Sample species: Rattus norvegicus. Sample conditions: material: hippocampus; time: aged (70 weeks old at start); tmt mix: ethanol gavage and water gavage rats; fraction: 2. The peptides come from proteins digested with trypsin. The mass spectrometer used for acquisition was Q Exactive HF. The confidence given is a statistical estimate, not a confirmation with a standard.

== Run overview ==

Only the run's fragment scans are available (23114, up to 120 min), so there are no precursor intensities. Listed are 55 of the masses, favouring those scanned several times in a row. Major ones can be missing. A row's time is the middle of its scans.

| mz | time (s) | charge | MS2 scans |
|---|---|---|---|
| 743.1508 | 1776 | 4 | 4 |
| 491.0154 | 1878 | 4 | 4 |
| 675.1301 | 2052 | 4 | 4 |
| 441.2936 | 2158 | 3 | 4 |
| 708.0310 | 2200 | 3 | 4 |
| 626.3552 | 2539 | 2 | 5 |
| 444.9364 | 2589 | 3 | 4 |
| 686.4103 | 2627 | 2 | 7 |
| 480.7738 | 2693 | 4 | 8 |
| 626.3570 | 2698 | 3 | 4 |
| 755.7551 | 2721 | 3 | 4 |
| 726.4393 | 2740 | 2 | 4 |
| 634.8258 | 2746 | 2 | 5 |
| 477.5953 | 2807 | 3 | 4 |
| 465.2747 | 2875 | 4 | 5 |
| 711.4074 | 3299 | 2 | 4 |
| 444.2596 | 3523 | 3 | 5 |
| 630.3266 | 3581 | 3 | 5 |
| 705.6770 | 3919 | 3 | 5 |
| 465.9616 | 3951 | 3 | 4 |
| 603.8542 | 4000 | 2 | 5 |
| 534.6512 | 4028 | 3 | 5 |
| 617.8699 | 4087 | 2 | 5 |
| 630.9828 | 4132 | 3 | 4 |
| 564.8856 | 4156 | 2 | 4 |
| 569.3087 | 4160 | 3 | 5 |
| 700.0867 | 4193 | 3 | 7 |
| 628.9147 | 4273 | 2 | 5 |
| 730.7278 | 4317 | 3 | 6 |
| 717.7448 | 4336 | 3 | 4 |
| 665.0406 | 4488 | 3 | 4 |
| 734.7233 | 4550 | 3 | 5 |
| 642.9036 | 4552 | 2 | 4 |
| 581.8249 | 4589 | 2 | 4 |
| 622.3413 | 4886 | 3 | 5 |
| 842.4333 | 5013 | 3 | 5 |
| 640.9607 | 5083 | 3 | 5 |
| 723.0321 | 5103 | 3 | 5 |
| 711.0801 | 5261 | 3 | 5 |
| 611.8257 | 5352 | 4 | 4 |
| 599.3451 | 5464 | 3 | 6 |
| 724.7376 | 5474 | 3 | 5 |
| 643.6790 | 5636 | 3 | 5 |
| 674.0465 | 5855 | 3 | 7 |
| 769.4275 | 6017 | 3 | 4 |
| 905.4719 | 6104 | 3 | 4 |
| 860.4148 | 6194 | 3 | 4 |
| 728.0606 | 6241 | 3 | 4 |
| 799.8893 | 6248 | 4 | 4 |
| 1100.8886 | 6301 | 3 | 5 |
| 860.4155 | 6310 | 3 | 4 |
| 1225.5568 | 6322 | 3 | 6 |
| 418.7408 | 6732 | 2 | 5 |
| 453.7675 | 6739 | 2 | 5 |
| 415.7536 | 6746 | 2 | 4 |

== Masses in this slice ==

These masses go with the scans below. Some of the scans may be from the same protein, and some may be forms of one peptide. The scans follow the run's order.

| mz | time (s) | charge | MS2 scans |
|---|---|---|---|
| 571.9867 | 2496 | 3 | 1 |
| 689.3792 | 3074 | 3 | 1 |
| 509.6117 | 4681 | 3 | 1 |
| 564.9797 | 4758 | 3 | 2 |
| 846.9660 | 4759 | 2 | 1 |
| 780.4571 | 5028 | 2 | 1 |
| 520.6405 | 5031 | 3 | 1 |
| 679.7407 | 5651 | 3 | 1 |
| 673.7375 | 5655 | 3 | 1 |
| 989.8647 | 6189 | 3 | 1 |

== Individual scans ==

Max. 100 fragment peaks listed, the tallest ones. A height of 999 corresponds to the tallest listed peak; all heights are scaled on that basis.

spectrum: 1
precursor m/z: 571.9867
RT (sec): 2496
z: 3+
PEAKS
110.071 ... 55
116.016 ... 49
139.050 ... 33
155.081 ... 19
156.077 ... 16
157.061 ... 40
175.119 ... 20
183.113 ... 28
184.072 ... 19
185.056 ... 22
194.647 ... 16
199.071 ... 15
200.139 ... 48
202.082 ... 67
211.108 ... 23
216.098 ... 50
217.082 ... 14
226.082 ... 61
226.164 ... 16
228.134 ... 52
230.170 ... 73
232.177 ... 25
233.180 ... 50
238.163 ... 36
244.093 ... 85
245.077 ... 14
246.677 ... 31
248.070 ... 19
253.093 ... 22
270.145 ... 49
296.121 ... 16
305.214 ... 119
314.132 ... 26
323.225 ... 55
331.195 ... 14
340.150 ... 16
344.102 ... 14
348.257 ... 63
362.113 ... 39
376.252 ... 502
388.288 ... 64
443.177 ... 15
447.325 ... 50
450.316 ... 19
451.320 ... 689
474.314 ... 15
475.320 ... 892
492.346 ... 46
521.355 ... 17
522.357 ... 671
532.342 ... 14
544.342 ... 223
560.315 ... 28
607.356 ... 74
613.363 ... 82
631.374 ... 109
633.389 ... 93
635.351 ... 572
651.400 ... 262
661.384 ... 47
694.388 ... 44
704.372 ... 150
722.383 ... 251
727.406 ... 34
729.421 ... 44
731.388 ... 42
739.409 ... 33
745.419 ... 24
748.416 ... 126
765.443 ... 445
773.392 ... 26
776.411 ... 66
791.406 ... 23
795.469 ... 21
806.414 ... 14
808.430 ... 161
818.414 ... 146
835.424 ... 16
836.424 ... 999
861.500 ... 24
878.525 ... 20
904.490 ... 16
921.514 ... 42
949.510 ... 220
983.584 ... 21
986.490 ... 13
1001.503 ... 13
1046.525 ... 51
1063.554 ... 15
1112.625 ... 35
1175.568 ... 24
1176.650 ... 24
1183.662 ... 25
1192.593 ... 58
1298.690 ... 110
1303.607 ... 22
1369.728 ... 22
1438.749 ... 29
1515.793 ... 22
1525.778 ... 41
Best match: (tmtpro)-AVC(cam)SNINEAK(tmtpro) [99%]
Interpreted peaks:
184.072  SN-H2O internal
200.139  NI-CO internal
202.082  SN internal
216.098  NE-CO internal
226.082  NE-H2O internal
226.164  y1(2+)
228.134  NI internal
244.093  NE internal
248.070  C(cam)S internal
305.214  cleaved tag
344.102  C(cam)SN-H2O internal
348.257  a1
362.113  C(cam)SN internal
376.252  b1
447.325  a2
451.320  y1
475.320  b2
522.357  y2
607.356  a3
633.389  y3-H2O
635.351  b3
651.400  y3
694.388  a4
704.372  b4-H2O
722.383  b4
748.416  y4-NH3
765.443  y4
808.430  a5
818.414  b5-H2O
836.424  b5
861.500  y5-NH3
878.525  y5
921.514  a6
949.510  b6
1046.525  b7-NH3
1063.554  b7
1175.568  b8-NH3
1192.593  b8

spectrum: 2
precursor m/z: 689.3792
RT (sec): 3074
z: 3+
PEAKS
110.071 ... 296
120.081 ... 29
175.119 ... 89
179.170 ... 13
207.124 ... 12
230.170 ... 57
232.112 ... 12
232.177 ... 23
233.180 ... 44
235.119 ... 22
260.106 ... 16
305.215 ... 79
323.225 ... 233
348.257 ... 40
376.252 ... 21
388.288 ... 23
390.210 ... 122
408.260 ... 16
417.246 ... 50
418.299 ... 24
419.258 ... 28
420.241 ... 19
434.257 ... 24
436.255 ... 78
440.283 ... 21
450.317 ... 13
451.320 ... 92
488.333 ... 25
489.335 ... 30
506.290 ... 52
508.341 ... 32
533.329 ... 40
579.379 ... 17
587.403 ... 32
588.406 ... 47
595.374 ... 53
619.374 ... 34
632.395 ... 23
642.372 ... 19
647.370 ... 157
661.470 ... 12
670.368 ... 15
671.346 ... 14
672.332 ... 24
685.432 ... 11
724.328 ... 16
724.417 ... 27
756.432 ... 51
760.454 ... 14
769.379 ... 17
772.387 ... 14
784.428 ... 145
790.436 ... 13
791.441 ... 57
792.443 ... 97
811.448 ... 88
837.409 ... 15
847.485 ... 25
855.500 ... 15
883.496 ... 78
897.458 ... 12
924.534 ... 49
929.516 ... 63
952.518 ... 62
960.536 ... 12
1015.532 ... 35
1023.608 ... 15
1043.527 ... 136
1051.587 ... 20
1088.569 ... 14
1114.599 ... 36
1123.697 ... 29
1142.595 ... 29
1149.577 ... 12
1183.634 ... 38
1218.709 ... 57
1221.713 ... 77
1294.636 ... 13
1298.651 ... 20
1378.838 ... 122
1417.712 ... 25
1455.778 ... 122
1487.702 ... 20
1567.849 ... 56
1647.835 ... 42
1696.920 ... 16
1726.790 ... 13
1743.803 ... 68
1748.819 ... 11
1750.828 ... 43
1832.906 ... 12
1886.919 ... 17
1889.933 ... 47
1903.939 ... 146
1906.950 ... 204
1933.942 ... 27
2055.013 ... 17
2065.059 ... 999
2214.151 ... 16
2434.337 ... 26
Best match: (tmtpro)-DLNHVC(cam)VISESGK(tmtpro) [99%]
Interpreted peaks:
110.071  immonium H
305.215  cleaved tag
420.241  b1
451.320  y1
508.341  y2
533.329  b2
595.374  y3
619.374  a3
647.370  b3
724.417  y4
756.432  a4
784.428  b4
811.448  y5
855.500  a5
883.496  b5
924.534  y6
1015.532  a6
1023.608  y7
1043.527  b6
1114.599  a7
1142.595  b7
1183.634  y8

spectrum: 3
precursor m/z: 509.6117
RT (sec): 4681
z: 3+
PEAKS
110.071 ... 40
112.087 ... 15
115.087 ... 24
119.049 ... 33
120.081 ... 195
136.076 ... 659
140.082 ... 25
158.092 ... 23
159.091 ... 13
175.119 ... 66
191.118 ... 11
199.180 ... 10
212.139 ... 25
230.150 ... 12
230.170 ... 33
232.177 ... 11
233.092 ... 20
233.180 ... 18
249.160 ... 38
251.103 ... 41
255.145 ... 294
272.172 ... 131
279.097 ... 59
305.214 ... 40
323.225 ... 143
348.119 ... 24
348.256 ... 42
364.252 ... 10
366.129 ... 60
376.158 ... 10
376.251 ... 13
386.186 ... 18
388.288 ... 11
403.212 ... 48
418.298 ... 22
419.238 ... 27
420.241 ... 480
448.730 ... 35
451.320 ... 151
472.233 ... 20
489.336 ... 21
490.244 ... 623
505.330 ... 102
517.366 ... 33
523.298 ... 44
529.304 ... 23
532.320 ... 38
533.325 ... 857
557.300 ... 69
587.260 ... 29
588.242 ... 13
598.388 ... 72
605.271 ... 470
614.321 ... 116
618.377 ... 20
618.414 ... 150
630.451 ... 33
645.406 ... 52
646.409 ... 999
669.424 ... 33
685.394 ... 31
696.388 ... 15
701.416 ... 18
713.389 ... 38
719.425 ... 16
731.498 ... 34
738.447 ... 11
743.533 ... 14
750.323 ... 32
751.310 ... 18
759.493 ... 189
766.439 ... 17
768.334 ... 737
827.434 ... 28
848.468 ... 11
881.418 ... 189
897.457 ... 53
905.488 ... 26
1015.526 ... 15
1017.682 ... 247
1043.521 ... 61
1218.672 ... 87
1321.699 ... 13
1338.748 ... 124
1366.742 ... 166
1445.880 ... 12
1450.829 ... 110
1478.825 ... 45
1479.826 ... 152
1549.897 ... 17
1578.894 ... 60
Best match: (tmtpro)-DLLIYDSMPR [99%]
Interpreted peaks:
112.087  immonium R-NH3
136.076  immonium Y
158.092  y1-NH3
175.119  y1
251.103  YD-CO internal
255.145  y2-NH3
272.172  y2
279.097  YD internal
305.214  cleaved tag
348.119  YDS-H2O internal
366.129  YDS internal
376.158  y6-NH3(2+)
386.186  y3-NH3
403.212  y3
420.241  b1
472.233  y4-H2O
490.244  y4
505.330  a2
533.325  b2
587.260  y5-H2O
588.242  y5-NH3
605.271  y5
618.414  a3
646.409  b3
731.498  a4
750.323  y6-H2O
751.310  y6-NH3
759.493  b4
768.334  y6
881.418  y7

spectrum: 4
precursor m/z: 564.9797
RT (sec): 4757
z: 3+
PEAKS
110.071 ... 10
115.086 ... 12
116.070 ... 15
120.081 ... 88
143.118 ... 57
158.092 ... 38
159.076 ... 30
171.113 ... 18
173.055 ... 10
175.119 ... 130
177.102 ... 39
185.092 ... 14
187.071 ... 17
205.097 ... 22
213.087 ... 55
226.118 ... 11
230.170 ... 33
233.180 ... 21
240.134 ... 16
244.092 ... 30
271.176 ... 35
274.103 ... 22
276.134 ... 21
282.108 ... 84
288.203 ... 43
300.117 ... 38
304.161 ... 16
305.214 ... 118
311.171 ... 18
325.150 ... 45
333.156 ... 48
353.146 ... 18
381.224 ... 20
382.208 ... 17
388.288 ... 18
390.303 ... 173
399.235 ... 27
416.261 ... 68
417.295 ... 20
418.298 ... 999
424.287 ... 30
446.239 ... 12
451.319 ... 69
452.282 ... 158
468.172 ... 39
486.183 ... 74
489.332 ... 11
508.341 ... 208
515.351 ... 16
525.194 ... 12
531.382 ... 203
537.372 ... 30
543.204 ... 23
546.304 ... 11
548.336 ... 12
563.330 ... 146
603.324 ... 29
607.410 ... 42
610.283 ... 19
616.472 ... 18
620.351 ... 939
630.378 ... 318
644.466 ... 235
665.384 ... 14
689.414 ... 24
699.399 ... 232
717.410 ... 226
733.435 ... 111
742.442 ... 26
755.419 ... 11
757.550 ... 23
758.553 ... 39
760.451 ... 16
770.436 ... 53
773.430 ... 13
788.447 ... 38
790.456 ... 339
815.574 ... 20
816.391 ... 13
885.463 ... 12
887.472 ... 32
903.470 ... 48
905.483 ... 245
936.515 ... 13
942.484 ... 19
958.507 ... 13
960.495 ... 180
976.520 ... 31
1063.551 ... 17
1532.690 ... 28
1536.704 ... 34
Best match: (tmtpro)-IPDSADGLGFQIR [99%]
Interpreted peaks:
120.081  immonium F
143.118  GL-CO internal
158.092  y1-NH3
159.076  SA internal
171.113  GL internal
173.055  DG internal
175.119  y1
177.102  GF-CO internal
185.092  PD-CO internal
187.071  AD internal
205.097  GF internal
213.087  PD internal
244.092  ADG internal
271.176  y2-NH3
274.103  DSA internal
276.134  FQ internal
282.108  PDS-H2O internal
288.203  y2
300.117  PDS internal
305.214  cleaved tag
333.156  GFQ internal
390.303  a1
399.235  y3-NH3
416.261  y3
418.298  b1
446.239  LGFQ internal
486.183  PDSAD internal
515.351  b2
543.204  PDSADG internal
546.304  y4-NH3
563.330  y4
603.324  y5-NH3
620.351  y5
630.378  b3
689.414  a4
699.399  b4-H2O
717.410  b4
733.435  y6
760.451  a5
770.436  b5-H2O
773.430  y7-NH3
788.447  b5
790.456  y7
885.463  b6-H2O
887.472  y8-H2O
903.470  b6
905.483  y8
942.484  b7-H2O
958.507  y9-H2O
960.495  b7
976.520  y9
1063.551  y10

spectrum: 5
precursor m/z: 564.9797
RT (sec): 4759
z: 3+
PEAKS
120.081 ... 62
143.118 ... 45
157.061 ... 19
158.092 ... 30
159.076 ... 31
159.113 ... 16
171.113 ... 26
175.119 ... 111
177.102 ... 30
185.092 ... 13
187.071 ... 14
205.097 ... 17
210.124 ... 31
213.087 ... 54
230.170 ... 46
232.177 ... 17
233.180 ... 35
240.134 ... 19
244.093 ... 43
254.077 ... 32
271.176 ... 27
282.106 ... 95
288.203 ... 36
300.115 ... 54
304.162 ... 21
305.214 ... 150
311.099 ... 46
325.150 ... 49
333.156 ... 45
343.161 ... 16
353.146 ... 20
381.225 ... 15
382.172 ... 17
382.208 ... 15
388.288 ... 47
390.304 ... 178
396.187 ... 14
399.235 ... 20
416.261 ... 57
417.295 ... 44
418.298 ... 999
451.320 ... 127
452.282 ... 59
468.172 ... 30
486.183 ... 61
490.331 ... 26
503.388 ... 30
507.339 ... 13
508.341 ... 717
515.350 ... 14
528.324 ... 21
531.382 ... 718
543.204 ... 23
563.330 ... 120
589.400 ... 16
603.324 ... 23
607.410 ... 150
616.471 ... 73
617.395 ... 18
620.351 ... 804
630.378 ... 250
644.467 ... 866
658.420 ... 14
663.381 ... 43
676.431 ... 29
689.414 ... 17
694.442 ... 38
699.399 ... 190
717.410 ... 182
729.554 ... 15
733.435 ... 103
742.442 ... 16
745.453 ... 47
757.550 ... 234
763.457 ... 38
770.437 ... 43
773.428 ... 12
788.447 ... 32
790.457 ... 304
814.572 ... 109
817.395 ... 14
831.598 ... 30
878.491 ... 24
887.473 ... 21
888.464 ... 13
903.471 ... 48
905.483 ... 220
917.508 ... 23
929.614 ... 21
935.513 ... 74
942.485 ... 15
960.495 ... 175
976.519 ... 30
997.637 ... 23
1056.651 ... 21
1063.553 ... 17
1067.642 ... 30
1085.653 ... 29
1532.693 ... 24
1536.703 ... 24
Same precursor as scan 4 and at about the same time. The peaks in common include that scan's y3, y4, y5, y6, y7, y8, y9 and y10.
Best match: (tmtpro)-IPDSADGLGFQIR [99%]
Interpreted peaks:
120.081  immonium F
143.118  GL-CO internal
158.092  y1-NH3
159.076  SA internal
171.113  GL internal
175.119  y1
177.102  GF-CO internal
185.092  PD-CO internal
187.071  AD internal
205.097  GF internal
213.087  PD internal
244.093  ADG internal
271.176  y2-NH3
288.203  y2
305.214  cleaved tag
333.156  GFQ internal
343.161  DGLG internal
390.304  a1
399.235  y3-NH3
416.261  y3
418.298  b1
486.183  PDSAD internal
515.350  b2
543.204  PDSADG internal
563.330  y4
603.324  y5-NH3
620.351  y5
630.378  b3
689.414  a4
699.399  b4-H2O
717.410  b4
733.435  y6
770.437  b5-H2O
773.428  y7-NH3
788.447  b5
790.457  y7
887.473  y8-H2O
888.464  y8-NH3
903.471  b6
905.483  y8
942.485  b7-H2O
960.495  b7
976.519  y9
1063.553  y10

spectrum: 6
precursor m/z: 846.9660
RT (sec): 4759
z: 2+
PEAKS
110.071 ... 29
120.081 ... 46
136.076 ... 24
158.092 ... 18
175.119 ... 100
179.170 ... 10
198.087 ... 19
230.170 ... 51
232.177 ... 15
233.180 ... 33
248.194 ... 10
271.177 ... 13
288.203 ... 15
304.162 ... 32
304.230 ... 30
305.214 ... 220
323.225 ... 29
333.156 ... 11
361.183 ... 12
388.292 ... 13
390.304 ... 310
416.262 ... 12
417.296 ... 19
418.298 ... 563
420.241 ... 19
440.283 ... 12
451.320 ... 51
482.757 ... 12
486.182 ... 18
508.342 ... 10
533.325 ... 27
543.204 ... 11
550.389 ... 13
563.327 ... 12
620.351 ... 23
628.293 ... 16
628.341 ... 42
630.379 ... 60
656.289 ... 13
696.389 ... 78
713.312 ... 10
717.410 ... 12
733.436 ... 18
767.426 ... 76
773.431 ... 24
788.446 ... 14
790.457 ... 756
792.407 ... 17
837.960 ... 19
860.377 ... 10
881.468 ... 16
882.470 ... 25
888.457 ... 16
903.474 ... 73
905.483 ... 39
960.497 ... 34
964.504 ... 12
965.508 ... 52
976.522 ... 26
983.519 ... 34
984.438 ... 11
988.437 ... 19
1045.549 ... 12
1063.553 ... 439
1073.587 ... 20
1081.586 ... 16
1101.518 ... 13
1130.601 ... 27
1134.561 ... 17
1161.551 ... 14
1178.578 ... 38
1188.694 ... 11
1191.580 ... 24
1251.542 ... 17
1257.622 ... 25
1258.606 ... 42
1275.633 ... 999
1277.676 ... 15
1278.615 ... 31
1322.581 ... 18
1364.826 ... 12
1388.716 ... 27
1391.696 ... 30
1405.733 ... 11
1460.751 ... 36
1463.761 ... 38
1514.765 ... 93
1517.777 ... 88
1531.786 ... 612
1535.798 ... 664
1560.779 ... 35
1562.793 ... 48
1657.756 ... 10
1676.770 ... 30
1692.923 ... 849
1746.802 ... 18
The same neutral mass as scan 4, in a different charge state and at about the same time. The peaks in common include that scan's y3, y4, y5, y6, y7, y8, y9 and y10.
Best match: (tmtpro)-IPDSADGLGFQIR [99%]
Interpreted peaks:
120.081  immonium F
158.092  y1-NH3
175.119  y1
271.177  y2-NH3
288.203  y2
305.214  cleaved tag
333.156  GFQ internal
390.304  a1
416.262  y3
418.298  b1
486.182  PDSAD internal
543.204  PDSADG internal
563.327  y4
620.351  y5
630.379  b3
717.410  b4
733.436  y6
773.431  y7-NH3
788.446  b5
790.457  y7
837.960  precursor-H2O(2+)
888.457  y8-NH3
903.474  b6
905.483  y8
960.497  b7
976.522  y9
1045.549  y10-H2O
1063.553  y10
1073.587  b8
1130.601  b9
1161.551  y11-NH3
1178.578  y11
1257.622  y12-H2O
1258.606  y12-NH3
1275.633  y12
1277.676  b10
1405.733  b11
1692.923  precursor
Apparently also in the isolation window: (tmtpro)-DLYANTVLSGGTTM(ox)YPGIADR, charge 3, m/z 845.76; its peaks: y3 361.183, b2 533.325, y6 628.341, b3 696.389, b4 767.426, b5 881.468, b7 1081.586

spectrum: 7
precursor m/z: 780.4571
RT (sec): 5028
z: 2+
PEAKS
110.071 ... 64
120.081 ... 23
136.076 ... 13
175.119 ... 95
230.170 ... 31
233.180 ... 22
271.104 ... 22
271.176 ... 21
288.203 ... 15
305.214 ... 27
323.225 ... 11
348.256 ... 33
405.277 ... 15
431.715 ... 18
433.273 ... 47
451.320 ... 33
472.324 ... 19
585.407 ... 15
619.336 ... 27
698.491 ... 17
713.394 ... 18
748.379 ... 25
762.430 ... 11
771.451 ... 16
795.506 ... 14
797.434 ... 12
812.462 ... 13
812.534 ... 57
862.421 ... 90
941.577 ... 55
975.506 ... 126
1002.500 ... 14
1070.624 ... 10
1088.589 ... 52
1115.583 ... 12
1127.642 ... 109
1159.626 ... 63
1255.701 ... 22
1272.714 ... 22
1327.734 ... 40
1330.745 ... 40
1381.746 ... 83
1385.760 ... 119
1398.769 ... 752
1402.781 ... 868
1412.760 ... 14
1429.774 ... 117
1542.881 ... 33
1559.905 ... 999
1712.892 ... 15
Best match: (tmtpro)-QGEENLLAILR [99%]
Interpreted peaks:
175.119  y1
271.176  y2-NH3
288.203  y2
305.214  cleaved tag
405.277  a1
433.273  b1
472.324  y4
585.407  y5
619.336  b3
698.491  y6
748.379  b4
771.451  precursor-H2O(2+)
795.506  y7-NH3
812.534  y7
862.421  b5
941.577  y8
975.506  b6
1070.624  y9
1088.589  b7
1127.642  y10
1159.626  b8
1272.714  b9
1559.905  precursor

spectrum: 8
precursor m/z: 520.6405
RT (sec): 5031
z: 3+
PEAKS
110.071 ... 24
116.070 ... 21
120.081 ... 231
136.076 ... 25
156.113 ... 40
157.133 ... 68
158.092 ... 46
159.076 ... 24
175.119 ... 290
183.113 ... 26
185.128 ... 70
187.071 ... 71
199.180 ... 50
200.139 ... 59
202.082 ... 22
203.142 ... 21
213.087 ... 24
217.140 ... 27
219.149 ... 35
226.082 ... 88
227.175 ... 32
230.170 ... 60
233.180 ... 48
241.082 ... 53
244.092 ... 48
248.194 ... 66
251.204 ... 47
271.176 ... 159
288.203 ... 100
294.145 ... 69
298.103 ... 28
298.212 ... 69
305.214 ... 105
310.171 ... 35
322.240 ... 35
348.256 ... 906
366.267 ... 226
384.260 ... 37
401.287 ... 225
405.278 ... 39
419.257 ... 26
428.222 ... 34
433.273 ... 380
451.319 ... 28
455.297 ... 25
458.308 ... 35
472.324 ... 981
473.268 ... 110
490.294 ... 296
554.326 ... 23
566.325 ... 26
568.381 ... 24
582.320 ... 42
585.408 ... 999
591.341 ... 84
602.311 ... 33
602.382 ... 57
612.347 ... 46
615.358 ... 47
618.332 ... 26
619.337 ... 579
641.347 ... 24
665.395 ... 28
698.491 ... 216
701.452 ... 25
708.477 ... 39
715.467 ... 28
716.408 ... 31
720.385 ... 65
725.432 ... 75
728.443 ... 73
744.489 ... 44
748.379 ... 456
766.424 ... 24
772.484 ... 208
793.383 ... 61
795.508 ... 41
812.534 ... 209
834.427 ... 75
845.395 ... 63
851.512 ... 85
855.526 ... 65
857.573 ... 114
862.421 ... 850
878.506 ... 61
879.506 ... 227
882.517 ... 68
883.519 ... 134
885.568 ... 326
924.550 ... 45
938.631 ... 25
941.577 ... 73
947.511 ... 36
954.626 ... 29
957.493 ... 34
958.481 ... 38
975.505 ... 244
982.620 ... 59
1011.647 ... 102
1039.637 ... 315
The same neutral mass as scan 7, at another charge and at about the same time. Shared peaks include scan 7's b6, y1, y2, y4, y5, y6, y7 and y8.
Best match: (tmtpro)-QGEENLLAILR [99%]
Interpreted peaks:
157.133  LA-CO internal
158.092  y1-NH3
159.076  GE-CO internal
175.119  y1
185.128  LA internal
187.071  GE internal
199.180  LL-CO internal
226.082  EN-H2O internal
227.175  LL internal
244.092  EN internal
271.176  y2-NH3
288.203  y2
298.212  LLA internal
305.214  cleaved tag
384.260  y3-NH3
401.287  y3
405.278  a1
433.273  b1
455.297  y4-NH3
472.324  y4
473.268  b2-NH3
490.294  b2
568.381  y5-NH3
585.408  y5
591.341  a3
602.311  b3-NH3
619.337  b3
698.491  y6
720.385  a4
748.379  b4
795.508  y7-NH3
812.534  y7
834.427  a5
845.395  b5-NH3
862.421  b5
924.550  y8-NH3
941.577  y8
947.511  a6
957.493  b6-H2O
958.481  b6-NH3
975.505  b6

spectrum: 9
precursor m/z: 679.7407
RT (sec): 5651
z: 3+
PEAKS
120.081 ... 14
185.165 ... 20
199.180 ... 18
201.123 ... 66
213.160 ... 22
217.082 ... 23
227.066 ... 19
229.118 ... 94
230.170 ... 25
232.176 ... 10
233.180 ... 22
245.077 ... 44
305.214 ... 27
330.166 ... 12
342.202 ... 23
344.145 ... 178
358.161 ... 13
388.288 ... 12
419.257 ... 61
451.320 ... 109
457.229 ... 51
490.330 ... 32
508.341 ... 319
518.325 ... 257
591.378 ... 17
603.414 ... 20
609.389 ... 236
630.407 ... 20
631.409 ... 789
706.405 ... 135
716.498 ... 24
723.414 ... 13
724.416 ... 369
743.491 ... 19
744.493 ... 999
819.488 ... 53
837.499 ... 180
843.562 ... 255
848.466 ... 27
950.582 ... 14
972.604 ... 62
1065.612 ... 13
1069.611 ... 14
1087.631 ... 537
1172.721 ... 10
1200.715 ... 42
Best match: (tmtpro)-NVLIVEDIIDTGK(tmtpro) [99%]
Interpreted peaks:
185.165  VL-CO internal
201.123  VE-CO internal
213.160  VL internal
217.082  DT internal
227.066  ED-H2O internal
229.118  VE internal
245.077  ED internal
305.214  cleaved tag
330.166  IDT internal
342.202  IVE internal
344.145  VED internal
358.161  EDI internal
419.257  b1
451.320  y1
457.229  IVED internal
490.330  a2
508.341  y2
518.325  b2
591.378  y3-H2O
603.414  a3
609.389  y3
631.409  b3
706.405  y4-H2O
716.498  a4
724.416  y4
744.493  b4
819.488  y5-H2O
837.499  y5
843.562  b5
950.582  y6
972.604  b6
1065.612  y7
1069.611  b7-H2O
1087.631  b7
1172.721  a8
1200.715  b8

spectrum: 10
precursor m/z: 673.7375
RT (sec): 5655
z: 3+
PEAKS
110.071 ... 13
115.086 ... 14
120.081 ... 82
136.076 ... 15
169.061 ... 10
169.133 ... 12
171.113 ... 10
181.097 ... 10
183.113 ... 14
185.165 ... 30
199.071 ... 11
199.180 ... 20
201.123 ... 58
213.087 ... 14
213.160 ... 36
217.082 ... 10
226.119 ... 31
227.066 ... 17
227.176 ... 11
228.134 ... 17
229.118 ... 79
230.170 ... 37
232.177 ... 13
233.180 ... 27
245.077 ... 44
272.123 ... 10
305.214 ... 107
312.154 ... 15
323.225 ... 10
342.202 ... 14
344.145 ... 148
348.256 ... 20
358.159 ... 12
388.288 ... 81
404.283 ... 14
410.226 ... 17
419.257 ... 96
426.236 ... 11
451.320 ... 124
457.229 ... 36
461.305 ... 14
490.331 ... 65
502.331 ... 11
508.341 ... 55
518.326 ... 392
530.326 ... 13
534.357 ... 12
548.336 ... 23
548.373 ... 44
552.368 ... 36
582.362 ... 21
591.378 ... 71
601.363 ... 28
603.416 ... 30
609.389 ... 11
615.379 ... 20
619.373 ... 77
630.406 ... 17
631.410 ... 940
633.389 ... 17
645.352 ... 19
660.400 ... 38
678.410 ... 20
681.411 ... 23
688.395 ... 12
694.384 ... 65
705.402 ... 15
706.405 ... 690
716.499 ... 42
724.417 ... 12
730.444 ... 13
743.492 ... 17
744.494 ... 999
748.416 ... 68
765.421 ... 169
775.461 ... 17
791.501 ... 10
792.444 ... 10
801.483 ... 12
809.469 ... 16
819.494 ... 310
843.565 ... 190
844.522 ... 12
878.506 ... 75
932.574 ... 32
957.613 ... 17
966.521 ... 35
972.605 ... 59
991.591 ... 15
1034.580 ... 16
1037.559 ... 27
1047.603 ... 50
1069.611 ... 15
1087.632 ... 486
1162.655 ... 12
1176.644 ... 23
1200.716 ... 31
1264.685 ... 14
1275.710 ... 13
Best match: none found

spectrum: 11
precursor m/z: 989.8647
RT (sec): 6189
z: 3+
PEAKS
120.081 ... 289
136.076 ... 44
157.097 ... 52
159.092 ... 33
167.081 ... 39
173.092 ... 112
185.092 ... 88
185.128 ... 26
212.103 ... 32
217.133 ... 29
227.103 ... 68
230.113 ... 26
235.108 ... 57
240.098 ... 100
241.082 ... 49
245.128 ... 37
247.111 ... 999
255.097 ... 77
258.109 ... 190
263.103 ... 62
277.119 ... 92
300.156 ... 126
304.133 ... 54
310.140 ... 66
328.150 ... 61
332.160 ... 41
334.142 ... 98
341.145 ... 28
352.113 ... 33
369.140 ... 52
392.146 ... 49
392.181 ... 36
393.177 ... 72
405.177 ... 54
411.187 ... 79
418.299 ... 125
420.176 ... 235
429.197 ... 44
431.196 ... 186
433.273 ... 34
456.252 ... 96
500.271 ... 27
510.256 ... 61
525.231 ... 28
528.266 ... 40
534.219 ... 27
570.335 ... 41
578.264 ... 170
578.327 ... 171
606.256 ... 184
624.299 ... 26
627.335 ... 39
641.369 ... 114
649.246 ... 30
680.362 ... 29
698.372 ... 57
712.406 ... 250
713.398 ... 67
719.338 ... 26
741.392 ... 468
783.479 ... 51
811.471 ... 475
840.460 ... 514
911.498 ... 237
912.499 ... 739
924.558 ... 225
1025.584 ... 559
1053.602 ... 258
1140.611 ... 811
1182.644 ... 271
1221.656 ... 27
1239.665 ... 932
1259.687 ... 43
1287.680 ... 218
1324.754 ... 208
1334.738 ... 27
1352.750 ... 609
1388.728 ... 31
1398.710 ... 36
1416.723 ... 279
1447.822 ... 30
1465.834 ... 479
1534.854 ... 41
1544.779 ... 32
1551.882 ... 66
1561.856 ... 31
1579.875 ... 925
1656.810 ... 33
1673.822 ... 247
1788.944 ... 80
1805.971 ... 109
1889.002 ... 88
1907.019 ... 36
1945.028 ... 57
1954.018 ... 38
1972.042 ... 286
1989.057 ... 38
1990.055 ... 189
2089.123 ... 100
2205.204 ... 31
Best match: (tmtpro)-QHAAVLEEGILNPETTVVAIFPSPM [99%]
Interpreted peaks:
120.081  immonium F
157.097  PS-CO internal
167.081  PS-H2O internal
185.092  PS internal
185.128  AI internal
212.103  NP internal
217.133  FP-CO internal
227.103  PE internal
245.128  FP internal
247.111  y2
300.156  EGI internal
310.140  PET-H2O internal
328.150  PET internal
332.160  FPS internal
334.142  y3
341.145  NPE internal
429.197  LEEG internal
431.196  y4
433.273  b1
528.266  PETTV internal
570.335  b2
578.264  y5
627.335  PETTVV internal
641.369  b3
712.406  b4
783.479  a5
811.471  b5
924.558  b6
1053.602  b7
1182.644  b8
1221.656  b9-H2O
1239.665  b9
1324.754  a10
1334.738  b10-H2O
1352.750  b10
1447.822  b11-H2O
1465.834  b11
1551.882  a12
1561.856  b12-H2O
1579.875  b12
1788.944  b14-NH3
1805.971  b14
1889.002  b15-H2O
1907.019  b15
1990.055  b16-H2O
2089.123  b17-H2O

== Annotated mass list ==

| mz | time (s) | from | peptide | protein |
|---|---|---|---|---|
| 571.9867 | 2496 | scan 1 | (tmtpro)-AVC(cam)SNINEAK(tmtpro) | Prex2 |
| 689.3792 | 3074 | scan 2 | (tmtpro)-DLNHVC(cam)VISESGK(tmtpro) | Hprt1 |
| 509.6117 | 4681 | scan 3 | (tmtpro)-DLLIYDSMPR | Sntb1 |
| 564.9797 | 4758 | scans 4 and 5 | (tmtpro)-IPDSADGLGFQIR | Prex2 |
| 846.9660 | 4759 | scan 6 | (tmtpro)-IPDSADGLGFQIR | Prex2 |
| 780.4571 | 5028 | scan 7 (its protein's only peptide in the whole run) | (tmtpro)-QGEENLLAILR | Slc35f1 (rests on one peptide) |
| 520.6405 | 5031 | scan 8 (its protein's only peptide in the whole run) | (tmtpro)-QGEENLLAILR | Slc35f1 (rests on one peptide) |
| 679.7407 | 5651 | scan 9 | (tmtpro)-NVLIVEDIIDTGK(tmtpro) | Hprt1 |
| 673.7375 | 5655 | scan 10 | not assigned | - |
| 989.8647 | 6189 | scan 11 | (tmtpro)-QHAAVLEEGILNPETTVVAIFPSPM | Papss1 |

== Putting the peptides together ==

- Scans 1, 4, 5 and 6: 2 peptides of Phosphatidylinositol-3,4,5-trisphosphate-dependent Rac exchange factor 2 (Prex2, A0ABK0L6V7). These scans cover residues 198-207 and 672-684 of its 1598 residues.
- Scans 2 and 9: 2 peptides of Hypoxanthine-guanine phosphoribosyltransferase (Hprt1, P27605). These scans cover residues 129-141 and 201-213 of its 218 residues.